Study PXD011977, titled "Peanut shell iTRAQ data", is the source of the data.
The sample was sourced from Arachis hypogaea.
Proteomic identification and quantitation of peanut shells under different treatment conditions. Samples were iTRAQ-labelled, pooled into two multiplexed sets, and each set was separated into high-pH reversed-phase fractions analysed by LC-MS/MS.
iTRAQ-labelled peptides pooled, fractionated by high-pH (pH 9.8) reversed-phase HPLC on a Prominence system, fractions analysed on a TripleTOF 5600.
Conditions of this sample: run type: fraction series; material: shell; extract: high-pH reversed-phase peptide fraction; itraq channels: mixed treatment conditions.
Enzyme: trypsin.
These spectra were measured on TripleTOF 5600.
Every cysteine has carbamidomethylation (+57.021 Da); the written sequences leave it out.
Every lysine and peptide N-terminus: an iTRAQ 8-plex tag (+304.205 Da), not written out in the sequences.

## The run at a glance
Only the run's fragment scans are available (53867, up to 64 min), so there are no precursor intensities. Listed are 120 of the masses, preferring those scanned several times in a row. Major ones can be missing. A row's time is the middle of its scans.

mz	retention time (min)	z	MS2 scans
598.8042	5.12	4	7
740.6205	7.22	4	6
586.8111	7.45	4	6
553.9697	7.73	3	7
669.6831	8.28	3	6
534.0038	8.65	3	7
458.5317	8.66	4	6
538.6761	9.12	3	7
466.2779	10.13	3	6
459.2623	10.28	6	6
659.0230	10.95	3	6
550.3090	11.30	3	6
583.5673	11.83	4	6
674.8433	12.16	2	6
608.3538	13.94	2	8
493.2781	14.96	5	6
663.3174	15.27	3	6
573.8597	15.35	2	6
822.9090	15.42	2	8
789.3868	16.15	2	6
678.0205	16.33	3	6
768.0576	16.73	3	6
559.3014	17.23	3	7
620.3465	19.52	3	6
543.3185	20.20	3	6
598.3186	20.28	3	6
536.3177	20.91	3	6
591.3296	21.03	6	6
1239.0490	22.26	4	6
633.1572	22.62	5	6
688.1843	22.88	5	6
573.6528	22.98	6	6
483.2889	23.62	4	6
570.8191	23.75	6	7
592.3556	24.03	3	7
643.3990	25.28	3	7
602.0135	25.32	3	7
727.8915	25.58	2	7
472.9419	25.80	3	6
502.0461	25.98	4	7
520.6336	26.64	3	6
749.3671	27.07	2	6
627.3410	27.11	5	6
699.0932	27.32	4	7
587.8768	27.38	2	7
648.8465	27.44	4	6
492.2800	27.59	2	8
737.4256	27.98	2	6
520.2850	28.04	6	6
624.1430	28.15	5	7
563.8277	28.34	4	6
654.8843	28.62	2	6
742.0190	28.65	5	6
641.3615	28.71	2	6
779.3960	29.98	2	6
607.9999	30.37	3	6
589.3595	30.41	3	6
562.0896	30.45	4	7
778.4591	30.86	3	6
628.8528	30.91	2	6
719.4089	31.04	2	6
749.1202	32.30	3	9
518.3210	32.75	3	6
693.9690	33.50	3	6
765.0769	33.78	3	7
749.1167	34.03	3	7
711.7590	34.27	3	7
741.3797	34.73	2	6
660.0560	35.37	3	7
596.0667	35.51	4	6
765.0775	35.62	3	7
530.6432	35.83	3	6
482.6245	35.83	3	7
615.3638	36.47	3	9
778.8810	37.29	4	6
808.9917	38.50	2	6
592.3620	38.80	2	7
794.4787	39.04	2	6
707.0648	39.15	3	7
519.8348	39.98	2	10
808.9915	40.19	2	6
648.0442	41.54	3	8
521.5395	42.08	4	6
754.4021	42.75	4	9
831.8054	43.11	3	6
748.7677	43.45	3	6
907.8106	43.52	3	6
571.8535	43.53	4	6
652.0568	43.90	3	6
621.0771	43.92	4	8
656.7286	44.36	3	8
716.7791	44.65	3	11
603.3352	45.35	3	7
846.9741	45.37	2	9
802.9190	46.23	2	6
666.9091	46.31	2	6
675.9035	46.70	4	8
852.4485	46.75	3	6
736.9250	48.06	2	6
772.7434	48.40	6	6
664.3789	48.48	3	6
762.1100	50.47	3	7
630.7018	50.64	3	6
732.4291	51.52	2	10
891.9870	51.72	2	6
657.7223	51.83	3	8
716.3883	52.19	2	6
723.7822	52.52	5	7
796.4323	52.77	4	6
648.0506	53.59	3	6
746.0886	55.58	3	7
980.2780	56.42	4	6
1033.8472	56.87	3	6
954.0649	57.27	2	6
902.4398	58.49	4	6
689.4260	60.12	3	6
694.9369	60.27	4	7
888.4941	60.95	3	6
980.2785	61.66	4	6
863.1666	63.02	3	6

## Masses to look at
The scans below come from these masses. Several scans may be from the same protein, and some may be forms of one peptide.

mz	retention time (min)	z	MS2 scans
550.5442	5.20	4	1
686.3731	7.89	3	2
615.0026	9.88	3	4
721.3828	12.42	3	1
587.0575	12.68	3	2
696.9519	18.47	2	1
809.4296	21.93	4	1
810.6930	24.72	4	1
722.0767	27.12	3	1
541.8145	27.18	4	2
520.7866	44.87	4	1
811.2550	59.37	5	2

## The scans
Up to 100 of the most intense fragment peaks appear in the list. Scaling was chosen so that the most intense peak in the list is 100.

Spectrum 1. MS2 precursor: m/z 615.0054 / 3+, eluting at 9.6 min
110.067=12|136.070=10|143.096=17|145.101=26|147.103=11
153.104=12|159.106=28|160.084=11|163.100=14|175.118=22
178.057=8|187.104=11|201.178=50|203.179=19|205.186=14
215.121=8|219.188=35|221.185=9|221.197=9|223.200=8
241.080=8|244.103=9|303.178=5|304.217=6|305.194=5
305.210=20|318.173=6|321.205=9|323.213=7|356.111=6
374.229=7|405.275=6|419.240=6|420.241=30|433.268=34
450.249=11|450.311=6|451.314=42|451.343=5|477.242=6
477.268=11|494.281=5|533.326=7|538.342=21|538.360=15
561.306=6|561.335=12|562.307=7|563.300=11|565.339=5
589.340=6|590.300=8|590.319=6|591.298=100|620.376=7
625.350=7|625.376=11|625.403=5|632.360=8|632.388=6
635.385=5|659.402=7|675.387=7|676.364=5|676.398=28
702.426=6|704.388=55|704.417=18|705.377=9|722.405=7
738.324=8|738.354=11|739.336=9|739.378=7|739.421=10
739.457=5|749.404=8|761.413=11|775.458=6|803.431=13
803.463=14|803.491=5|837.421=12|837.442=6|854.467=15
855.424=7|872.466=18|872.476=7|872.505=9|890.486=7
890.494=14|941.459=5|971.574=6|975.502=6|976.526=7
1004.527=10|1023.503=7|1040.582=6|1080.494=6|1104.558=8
Fragment assignments:
b3 591.298
b4 704.388
y1 451.314
b1 420.241
y2 538.342
intact tag 305.210
y5 854.467
b5 803.463
y5-NH3 837.421
y3 625.376
a3 563.300
b2 477.268
y4 739.421
y4-NH3 722.405
b6 890.486
b6-H2O 872.476
y8-H2O^2+ 561.306
a5 775.458
Top candidate: DGNLVSVDNSSK (0.99)
Protein: YbaK/aminoacyl-tRNA synthetase-associated domain-containing protein (Ahy_A07g033654, A0A445C9R6)

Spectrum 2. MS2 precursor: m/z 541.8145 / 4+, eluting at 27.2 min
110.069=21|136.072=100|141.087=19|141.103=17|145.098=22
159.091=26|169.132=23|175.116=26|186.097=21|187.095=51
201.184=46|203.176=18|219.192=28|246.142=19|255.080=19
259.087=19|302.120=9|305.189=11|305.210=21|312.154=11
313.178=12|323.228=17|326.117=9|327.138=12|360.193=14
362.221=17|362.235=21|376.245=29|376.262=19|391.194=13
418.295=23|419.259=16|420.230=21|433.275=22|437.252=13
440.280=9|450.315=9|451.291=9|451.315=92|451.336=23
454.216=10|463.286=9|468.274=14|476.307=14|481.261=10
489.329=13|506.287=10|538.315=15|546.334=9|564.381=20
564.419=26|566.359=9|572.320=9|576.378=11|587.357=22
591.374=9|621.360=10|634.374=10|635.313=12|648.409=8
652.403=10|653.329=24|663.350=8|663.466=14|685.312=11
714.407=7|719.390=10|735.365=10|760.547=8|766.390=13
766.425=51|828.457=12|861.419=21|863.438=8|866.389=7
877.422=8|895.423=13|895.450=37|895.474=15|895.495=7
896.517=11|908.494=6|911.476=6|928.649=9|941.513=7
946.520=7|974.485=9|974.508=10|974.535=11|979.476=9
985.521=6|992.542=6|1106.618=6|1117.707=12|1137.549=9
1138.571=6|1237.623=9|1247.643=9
Fragment assignments:
y1 451.315
b3 587.357
intact tag 305.210
b5 861.419
b1 362.235
y3 663.466
b6 974.508
b7 1137.549
Top candidate: GPQCNLYVPAPVLK (0.90)
Protein: Beta-galactosidase (Ahy_B08g094380, A0A444Y8S4)

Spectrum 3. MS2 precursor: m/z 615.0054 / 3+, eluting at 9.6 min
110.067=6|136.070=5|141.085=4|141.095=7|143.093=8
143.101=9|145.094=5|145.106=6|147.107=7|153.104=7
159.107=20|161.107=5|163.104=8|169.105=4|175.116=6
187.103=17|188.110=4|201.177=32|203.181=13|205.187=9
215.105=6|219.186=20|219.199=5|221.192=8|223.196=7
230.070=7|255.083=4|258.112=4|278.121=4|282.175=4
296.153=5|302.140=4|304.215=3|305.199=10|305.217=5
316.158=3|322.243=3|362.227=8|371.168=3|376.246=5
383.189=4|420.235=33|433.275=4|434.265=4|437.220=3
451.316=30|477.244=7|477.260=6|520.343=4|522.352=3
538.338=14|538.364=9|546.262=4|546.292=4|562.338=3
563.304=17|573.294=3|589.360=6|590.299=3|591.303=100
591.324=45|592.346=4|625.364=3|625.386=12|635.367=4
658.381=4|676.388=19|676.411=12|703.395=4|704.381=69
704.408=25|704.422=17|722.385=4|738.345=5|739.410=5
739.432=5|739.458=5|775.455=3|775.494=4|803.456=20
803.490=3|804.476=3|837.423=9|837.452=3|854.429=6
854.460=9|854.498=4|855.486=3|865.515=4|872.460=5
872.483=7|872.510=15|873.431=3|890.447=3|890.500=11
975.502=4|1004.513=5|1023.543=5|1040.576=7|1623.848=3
The same precursor as scan 1 and at about the same time. The peaks in common include that scan's b3, b4, b5, b6, y1, y3, y4 and y5.
Fragment assignments:
b3 591.303
b4 704.381
b1 420.235
y1 451.316
b5 803.456
a4 676.388
a3 563.304
y3 625.386
b6 890.500
y5 854.460
y5-NH3 837.423
b6-H2O 872.483
b2 477.260
y7-NH3 1023.543
y4 739.432
y11-H2O^2+ 703.395
y2-H2O 520.343
y4-NH3 722.385
a5 775.455
b3-H2O 573.294
Top candidate: DGNLVSVDNSSK (0.99)
Protein: YbaK/aminoacyl-tRNA synthetase-associated domain-containing protein (Ahy_A07g033654, A0A445C9R6)

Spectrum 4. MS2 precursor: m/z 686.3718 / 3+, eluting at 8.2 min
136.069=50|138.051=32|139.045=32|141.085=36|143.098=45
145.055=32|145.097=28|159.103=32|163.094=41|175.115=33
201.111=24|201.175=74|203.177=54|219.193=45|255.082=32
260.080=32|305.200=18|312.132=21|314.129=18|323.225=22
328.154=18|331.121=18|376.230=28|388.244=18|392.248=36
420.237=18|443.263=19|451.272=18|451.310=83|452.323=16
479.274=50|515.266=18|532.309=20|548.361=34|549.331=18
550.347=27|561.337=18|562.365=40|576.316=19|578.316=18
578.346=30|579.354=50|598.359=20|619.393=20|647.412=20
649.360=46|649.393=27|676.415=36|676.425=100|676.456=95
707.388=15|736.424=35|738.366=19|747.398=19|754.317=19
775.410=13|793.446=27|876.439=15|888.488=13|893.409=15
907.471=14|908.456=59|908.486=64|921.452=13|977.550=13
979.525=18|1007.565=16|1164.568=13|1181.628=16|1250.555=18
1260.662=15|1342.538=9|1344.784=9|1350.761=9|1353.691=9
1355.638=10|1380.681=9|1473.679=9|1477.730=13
Fragment assignments:
y3 676.425
y1 451.310
b7 908.456
b2 479.274
b1 392.248
b5 736.424
b3 578.346
b6 793.446
b4 649.393
a3 550.347
b6-H2O 775.410
Top candidate: SSVASGDAN[+0.9840]SSLPQK (0.60); SSVASGDANSSLPQK picked at isotope +1 (0.30)
Protein: Eukaryotic translation initiation factor 4G (Ahy_B06g085069, A0A444YTF1)

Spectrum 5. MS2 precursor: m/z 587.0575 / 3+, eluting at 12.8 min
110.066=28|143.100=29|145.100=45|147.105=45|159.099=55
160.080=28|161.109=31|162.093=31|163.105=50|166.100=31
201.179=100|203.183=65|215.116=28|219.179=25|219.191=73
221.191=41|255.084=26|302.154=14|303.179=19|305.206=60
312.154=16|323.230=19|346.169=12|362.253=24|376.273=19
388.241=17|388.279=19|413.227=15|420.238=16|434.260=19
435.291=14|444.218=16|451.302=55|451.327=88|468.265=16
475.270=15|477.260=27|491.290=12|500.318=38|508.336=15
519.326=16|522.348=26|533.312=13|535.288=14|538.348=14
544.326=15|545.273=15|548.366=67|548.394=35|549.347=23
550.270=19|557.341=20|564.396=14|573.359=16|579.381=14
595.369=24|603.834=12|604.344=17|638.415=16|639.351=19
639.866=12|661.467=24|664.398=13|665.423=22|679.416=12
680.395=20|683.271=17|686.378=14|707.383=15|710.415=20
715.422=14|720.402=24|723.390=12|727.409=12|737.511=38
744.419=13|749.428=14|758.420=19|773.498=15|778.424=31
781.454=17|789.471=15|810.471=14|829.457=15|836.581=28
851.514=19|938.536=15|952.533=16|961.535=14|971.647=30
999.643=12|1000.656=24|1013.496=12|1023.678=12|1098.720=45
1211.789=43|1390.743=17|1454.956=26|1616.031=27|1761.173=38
Fragment assignments:
y1 451.327
y2 548.366
b4 1098.720
b5 1211.789
b3^2+ 500.318
b1 737.511
a3 971.647
b2 836.581
y3 661.467
b3 999.643
Top candidate: KVYVLPK (0.98)
Protein: Adenosylhomocysteinase (Ahy_B03g061767, A0A444ZRU7)

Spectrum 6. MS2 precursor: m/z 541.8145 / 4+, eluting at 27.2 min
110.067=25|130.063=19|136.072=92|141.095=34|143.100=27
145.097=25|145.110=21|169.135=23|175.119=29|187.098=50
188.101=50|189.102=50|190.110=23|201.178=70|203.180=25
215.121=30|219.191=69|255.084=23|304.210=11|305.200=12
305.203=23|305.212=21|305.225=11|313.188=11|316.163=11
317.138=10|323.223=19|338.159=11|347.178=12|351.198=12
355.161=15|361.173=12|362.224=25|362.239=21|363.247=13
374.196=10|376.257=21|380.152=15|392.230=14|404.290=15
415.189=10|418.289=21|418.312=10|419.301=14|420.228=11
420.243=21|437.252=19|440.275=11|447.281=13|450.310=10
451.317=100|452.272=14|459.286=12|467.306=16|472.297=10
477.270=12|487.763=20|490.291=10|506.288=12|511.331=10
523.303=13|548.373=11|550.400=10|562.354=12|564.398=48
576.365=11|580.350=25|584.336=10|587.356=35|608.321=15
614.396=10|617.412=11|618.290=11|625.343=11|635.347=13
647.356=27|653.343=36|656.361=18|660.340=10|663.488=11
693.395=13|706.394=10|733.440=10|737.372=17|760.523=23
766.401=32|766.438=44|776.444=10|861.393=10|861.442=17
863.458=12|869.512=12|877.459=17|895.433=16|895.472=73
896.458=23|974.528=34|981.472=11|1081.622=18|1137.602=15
The same precursor as scan 2 and at about the same time. The peaks in common include scan 2's b1, b3 and y1.
Fragment assignments:
y1 451.317
y2 564.398
b3 587.356
y4 760.523
b1 362.239
intact tag 305.212
b2 459.286
Top candidate: GPQCNLYVPAPVLK (0.90)
Protein: Beta-galactosidase (Ahy_B08g094380, A0A444Y8S4)

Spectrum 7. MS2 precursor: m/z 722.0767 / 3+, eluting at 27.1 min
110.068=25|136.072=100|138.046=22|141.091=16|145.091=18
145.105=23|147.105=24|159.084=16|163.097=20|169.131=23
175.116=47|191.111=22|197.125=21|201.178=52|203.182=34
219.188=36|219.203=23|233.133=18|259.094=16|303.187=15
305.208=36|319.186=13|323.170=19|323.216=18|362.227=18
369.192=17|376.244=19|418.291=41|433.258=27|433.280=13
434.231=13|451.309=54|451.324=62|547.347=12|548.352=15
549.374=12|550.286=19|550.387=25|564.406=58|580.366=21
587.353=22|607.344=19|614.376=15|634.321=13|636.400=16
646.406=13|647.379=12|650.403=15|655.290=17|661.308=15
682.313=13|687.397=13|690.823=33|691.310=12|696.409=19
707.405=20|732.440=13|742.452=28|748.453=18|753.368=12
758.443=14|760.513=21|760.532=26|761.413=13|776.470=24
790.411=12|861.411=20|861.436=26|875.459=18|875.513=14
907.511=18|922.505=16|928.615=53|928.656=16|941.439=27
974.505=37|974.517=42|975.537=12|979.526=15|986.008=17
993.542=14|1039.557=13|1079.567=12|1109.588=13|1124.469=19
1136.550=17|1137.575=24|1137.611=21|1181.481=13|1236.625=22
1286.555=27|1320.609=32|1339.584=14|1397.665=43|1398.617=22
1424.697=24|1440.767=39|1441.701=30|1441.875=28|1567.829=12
Same neutral mass as scan 2, in a different charge state and at about the same time. Recurring here: scan 2's b1, b3, b5, b6 and y1.
Fragment assignments:
y1 451.324
y2 564.406
y6 928.615
b6 974.505
y4 760.532
b7 1137.575
b3 587.353
b8 1236.625
b5 861.411
b1 362.227
Top candidate: GPQCNLYVPAPVLK (0.90)
Protein: Beta-galactosidase (Ahy_B08g094380, A0A444Y8S4)

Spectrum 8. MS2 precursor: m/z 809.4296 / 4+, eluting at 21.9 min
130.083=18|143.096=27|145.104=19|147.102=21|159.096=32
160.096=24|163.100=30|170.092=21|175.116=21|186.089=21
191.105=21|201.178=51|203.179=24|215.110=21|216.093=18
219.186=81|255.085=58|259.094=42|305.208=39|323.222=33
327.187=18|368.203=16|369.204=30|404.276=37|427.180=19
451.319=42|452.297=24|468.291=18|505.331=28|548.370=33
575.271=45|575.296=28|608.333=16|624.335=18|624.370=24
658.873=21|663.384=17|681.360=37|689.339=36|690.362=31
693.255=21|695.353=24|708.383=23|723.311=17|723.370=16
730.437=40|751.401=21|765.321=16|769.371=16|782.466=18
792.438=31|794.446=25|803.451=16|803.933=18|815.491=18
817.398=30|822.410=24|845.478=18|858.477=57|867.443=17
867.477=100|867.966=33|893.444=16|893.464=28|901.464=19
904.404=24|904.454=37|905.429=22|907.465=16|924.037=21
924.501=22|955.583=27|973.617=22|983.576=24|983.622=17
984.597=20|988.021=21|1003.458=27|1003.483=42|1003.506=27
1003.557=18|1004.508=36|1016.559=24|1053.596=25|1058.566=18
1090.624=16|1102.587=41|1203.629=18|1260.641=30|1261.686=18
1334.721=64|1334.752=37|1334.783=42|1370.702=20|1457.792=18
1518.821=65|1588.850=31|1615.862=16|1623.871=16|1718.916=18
Fragment assignments:
b13^2+ 867.477
b11 1518.821
y5 575.271
y9 1003.483
b3 681.360
b9 1334.752
b12-NH3 1588.850
y12 1260.641
b16^2+ 1016.559
y8 904.404
b15^2+ 988.021
y1 175.116
b9-H2O^2+ 658.873
b11-NH3^2+ 751.401
b23-NH3^2+ 1370.702
b17-NH3^2+ 1058.566
y17-H2O^2+ 893.444
Top candidate: NFDRPVLTSPSSQLQGTVVSQNPSSER (0.90)
Protein: Eukaryotic translation initiation factor 4G (Ahy_B06g085069, A0A444YTF1)

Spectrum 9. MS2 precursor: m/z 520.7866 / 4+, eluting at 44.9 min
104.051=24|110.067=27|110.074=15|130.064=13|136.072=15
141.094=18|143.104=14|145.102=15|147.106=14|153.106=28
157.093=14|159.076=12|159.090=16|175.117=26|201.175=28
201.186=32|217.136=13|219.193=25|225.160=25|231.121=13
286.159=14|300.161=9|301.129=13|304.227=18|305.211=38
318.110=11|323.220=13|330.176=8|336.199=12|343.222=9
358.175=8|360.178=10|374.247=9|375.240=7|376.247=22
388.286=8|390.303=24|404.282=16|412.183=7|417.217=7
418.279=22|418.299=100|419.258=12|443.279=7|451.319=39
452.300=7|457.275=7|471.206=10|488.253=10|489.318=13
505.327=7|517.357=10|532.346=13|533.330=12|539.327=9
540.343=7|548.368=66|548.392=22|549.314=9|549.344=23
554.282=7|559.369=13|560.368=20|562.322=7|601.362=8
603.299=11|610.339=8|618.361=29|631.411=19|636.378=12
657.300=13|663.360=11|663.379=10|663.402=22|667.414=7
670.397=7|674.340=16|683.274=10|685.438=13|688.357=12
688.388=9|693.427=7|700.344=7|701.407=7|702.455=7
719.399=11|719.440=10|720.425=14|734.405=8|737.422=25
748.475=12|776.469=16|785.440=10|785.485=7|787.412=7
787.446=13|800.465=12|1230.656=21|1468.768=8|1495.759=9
Fragment assignments:
b1 418.299
y2 548.368
y1 451.319
b3-H2O 618.361
b4 737.422
Imm-M 104.051
a1 390.303
b2 549.344
y8 1230.656
Imm-H 110.074
y3 685.438
b3 636.378
y4 800.465
b4-H2O 719.399
y9-H2O^2+ 663.360
y3^2+ 343.222
y5^2+ 457.275
Top candidate: LMSTIGEMIDHPK (0.99)
Protein: Eukaryotic translation initiation factor 4G (Ahy_B06g085069, A0A444YTF1)

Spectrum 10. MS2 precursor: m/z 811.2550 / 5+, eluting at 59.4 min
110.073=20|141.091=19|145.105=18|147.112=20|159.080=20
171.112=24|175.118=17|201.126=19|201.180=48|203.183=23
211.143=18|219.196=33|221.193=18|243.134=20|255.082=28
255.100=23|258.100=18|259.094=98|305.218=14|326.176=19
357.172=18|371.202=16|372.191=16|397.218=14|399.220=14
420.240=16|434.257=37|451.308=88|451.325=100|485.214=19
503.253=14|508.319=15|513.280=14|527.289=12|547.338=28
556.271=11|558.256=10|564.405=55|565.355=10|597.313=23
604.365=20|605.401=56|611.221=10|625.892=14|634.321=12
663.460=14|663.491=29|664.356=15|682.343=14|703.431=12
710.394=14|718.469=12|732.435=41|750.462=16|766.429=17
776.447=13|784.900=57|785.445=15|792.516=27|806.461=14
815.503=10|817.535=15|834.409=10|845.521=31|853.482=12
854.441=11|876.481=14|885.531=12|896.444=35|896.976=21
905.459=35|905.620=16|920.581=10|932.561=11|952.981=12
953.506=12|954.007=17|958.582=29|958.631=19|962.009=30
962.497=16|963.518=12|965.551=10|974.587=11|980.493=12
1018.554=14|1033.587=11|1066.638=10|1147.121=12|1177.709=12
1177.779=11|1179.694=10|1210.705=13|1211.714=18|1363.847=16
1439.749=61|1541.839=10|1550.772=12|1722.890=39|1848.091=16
Fragment assignments:
y1 451.325
b11 1439.749
b12^2+ 784.900
y2 564.405
b14 1722.890
b1 434.257
b15^2+ 905.459
b15-H2O^2+ 896.444
b16^2+ 962.009
b6 958.582
b2 547.338
y4 792.516
b3 604.365
Imm-H 110.073
y3 663.460
b17^2+ 1018.554
y8 1177.709
b12-H2O 1550.772
b16-H2O^2+ 952.981
Top candidate: EIGQLIHDGGDEPGSLLEAGLAADVLGNTLEVIK (0.90)
Protein: a variant or close relative of Eukaryotic translation initiation factor 4G (Ahy_B06g085069, A0A444YTF1)

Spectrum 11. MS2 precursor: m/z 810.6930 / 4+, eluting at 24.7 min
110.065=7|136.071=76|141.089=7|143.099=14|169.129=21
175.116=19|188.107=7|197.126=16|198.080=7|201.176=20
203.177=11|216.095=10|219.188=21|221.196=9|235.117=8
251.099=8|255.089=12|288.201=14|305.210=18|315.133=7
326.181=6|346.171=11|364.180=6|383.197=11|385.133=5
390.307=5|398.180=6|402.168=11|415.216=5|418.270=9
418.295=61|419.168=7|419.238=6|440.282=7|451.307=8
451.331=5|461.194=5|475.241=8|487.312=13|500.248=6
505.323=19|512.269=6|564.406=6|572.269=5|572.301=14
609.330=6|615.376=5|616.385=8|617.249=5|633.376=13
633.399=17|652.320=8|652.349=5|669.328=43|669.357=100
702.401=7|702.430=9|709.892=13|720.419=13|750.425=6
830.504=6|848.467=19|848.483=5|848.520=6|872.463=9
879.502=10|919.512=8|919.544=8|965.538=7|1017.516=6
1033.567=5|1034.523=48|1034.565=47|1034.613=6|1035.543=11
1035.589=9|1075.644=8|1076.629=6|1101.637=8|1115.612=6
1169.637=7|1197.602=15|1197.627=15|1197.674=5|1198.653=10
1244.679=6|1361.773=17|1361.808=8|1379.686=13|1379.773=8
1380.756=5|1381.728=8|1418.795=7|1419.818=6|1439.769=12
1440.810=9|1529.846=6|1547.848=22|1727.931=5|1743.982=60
Fragment assignments:
y5 669.357
b1 418.295
y12 1743.982
b7 1034.523
y10 1547.848
b2 505.323
y1 175.116
intact tag 305.210
y8 1361.773
b8 1197.602
y4 572.301
b2-H2O 487.312
b3 633.376
y9^2+ 709.892
b4 720.419
b10-H2O 1379.686
y12^2+ 872.463
b6 919.512
y3 475.241
y6 1101.637
y5-NH3 652.320
PH internal 235.117
b4-H2O 702.401
y9 1418.795
y14^2+ 965.538
y10-H2O 1529.846
PHY internal 398.180
b7-NH3 1017.516
b5 848.483
a1 390.307
b3-H2O 615.376
Top candidate: LSQSQADYISVPVEGPYKPPHYR (0.99)
Protein: Adenosylhomocysteinase (Ahy_B03g061767, A0A444ZRU7)

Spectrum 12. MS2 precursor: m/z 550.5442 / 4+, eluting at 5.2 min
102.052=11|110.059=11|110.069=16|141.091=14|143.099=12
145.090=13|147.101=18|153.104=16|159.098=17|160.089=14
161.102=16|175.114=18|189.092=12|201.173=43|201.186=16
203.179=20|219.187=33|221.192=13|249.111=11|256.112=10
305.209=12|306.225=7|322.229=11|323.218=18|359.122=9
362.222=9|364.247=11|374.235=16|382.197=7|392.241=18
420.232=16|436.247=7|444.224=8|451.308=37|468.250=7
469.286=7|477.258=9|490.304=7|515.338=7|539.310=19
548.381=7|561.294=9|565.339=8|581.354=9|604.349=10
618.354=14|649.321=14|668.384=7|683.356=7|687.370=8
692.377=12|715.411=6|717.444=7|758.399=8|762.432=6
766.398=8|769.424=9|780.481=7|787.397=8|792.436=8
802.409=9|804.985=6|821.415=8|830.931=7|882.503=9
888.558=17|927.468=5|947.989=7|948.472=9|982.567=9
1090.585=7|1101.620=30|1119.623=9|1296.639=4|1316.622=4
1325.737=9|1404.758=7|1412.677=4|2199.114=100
Fragment assignments: no ion series assigned
Top candidate: unassigned

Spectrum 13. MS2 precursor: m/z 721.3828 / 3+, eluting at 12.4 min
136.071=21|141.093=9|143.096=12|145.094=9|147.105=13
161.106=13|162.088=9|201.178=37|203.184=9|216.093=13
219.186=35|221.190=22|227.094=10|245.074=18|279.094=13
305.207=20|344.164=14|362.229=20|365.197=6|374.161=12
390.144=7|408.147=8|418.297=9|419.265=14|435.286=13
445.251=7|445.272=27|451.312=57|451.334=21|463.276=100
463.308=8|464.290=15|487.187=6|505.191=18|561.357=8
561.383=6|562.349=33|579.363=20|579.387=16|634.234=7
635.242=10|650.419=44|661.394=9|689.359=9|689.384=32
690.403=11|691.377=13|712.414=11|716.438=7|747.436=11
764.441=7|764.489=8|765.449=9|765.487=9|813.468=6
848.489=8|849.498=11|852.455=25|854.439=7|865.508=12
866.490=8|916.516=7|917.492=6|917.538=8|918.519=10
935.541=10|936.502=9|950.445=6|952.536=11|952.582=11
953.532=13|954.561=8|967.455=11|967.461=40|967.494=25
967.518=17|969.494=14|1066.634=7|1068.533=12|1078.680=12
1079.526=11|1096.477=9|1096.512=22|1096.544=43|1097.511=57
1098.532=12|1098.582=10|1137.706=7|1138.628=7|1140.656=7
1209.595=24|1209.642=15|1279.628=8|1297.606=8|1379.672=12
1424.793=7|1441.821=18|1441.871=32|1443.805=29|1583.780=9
Fragment assignments:
b2 463.276
y1 451.312
b7 isotope 1097.511
y3 650.419
b6 967.461
y2-NH3 562.349
b4 689.384
b2-H2O 445.272
b5 852.455
b8 1209.595
b7 1096.512
b1 362.229
PEYD internal 505.191
y2 579.387
y6 isotope 953.532
a2 435.286
b10-H2O 1379.672
y5 865.508
y4-NH3 747.436
y5-NH3 isotope 849.498
y6 952.536
PEYDE internal isotope 635.242
y11-H2O 1583.780
y5-NH3 848.489
PEYDE internal 634.234
Top candidate: GTPEYDELSTNAQK picked at isotope +1 (0.90)
Protein: Lipoxygenase (Ahy_A09g046047, A0A445BNU6)

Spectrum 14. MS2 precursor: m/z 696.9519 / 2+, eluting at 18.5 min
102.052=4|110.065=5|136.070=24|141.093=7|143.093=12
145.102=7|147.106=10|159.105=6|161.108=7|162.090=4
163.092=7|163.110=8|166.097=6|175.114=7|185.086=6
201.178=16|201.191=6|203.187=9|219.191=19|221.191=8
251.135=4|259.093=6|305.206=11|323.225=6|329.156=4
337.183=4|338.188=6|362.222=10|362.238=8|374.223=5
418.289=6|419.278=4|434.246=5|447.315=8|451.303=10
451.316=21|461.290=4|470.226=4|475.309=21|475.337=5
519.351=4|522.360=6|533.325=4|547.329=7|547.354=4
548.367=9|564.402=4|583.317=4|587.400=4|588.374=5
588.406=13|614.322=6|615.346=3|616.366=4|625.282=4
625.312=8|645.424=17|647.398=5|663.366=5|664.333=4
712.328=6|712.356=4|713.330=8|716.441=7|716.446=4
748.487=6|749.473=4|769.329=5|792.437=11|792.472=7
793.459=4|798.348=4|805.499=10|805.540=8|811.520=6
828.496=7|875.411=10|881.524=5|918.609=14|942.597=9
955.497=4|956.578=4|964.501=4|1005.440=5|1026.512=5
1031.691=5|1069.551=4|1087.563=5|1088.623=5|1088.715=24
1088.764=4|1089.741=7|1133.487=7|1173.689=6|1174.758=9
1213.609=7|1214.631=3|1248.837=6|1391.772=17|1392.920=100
Fragment assignments:
b2 475.309
y1 451.316
b4 645.424
y6 918.609
b3 588.406
y5 805.499
b7 942.597
b1 362.238
a2 447.315
y4 748.487
y7 1031.691
y2 564.402
Top candidate: GLLGPSLK (0.75)
Protein: mitogen-activated protein kinase kinase (Ahy_A01g001675, A0A445EP42), if the peptide is right

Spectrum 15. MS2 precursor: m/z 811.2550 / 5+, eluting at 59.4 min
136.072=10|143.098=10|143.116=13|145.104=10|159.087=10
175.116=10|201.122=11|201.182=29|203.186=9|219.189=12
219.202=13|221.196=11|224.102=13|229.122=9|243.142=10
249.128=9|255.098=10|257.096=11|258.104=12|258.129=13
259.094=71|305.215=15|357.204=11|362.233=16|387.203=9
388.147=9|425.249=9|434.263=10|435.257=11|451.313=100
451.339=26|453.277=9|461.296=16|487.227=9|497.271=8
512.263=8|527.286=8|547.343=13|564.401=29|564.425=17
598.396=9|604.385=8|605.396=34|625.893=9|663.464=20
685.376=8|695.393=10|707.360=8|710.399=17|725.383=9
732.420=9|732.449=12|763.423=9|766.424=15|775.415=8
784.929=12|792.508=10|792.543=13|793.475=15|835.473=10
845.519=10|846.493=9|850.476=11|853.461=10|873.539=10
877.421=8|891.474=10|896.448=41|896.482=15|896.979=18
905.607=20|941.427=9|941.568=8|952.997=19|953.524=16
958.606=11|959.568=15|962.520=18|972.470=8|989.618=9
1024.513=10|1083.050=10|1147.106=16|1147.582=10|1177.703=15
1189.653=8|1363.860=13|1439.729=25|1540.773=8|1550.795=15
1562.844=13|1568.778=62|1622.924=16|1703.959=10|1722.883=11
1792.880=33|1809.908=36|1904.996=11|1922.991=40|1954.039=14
The same precursor as scan 10 and at about the same time. Recurring here: scan 10's b2, b11, b14, y1, y2, y3, y4 and y8.
Fragment assignments:
y1 451.313
b12 1568.778
b15-H2O^2+ 896.448
b16 1922.991
b15 1809.908
b15-NH3 1792.880
y2 564.401
b11 1439.729
y5 905.607
y3 663.464
b16-H2O^2+ 952.997
b20^2+ 1147.106
intact tag 305.215
y8 1177.703
b12-H2O 1550.795
b2 547.343
b6 958.606
b14 1722.883
b16-H2O 1904.996
b18^2+ 1083.050
b5 845.519
b1 434.263
y4 792.508
b4 732.420
y6-NH3 989.618
b6-NH3 941.568
Top candidate: EIGQLIHDGGDEPGSLLEAGLAADVLGNTLEVIK (0.99)
Protein: a variant or close relative of Eukaryotic translation initiation factor 4G (Ahy_B06g085069, A0A444YTF1)

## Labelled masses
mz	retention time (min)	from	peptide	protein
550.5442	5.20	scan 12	unassigned	-
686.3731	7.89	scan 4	SSVASGDAN[+0.9840]SSLPQK (uncertain)	Eukaryotic translation initiation factor 4G (A0A444YTF1)
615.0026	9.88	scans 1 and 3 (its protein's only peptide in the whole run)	DGNLVSVDNSSK	YbaK/aminoacyl-tRNA synthetase-associated domain-containing protein (A0A445C9R6) (rests on one peptide)
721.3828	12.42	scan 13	GTPEYDELSTNAQK picked at isotope +1	Lipoxygenase (A0A445BNU6)
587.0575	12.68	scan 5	KVYVLPK	Adenosylhomocysteinase (A0A444ZRU7)
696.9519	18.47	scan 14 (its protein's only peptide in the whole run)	GLLGPSLK (uncertain)	mitogen-activated protein kinase kinase (A0A445EP42), if the peptide is right (rests on one peptide)
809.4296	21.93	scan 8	NFDRPVLTSPSSQLQGTVVSQNPSSER	Eukaryotic translation initiation factor 4G (A0A444YTF1)
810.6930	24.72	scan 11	LSQSQADYISVPVEGPYKPPHYR	Adenosylhomocysteinase (A0A444ZRU7)
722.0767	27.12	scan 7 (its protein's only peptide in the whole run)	GPQCNLYVPAPVLK	Beta-galactosidase (A0A444Y8S4) (rests on one peptide)
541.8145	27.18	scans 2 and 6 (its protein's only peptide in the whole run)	GPQCNLYVPAPVLK	Beta-galactosidase (A0A444Y8S4) (rests on one peptide)
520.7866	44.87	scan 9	LMSTIGEMIDHPK	Eukaryotic translation initiation factor 4G (A0A444YTF1)
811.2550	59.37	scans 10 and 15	EIGQLIHDGGDEPGSLLEAGLAADVLGNTLEVIK	a variant or close relative of Eukaryotic translation initiation factor 4G (A0A444YTF1)

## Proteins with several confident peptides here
- Scans 4, 8, 9, 10 and 15: 4 peptides of Eukaryotic translation initiation factor 4G (Ahy_B06g085069, A0A444YTF1) or of its close relatives.
- Scans 5 and 11: 2 peptides of Adenosylhomocysteinase (Ahy_B03g061767, A0A444ZRU7). These scans cover residues 435-441 and 462-484 of its 485 residues.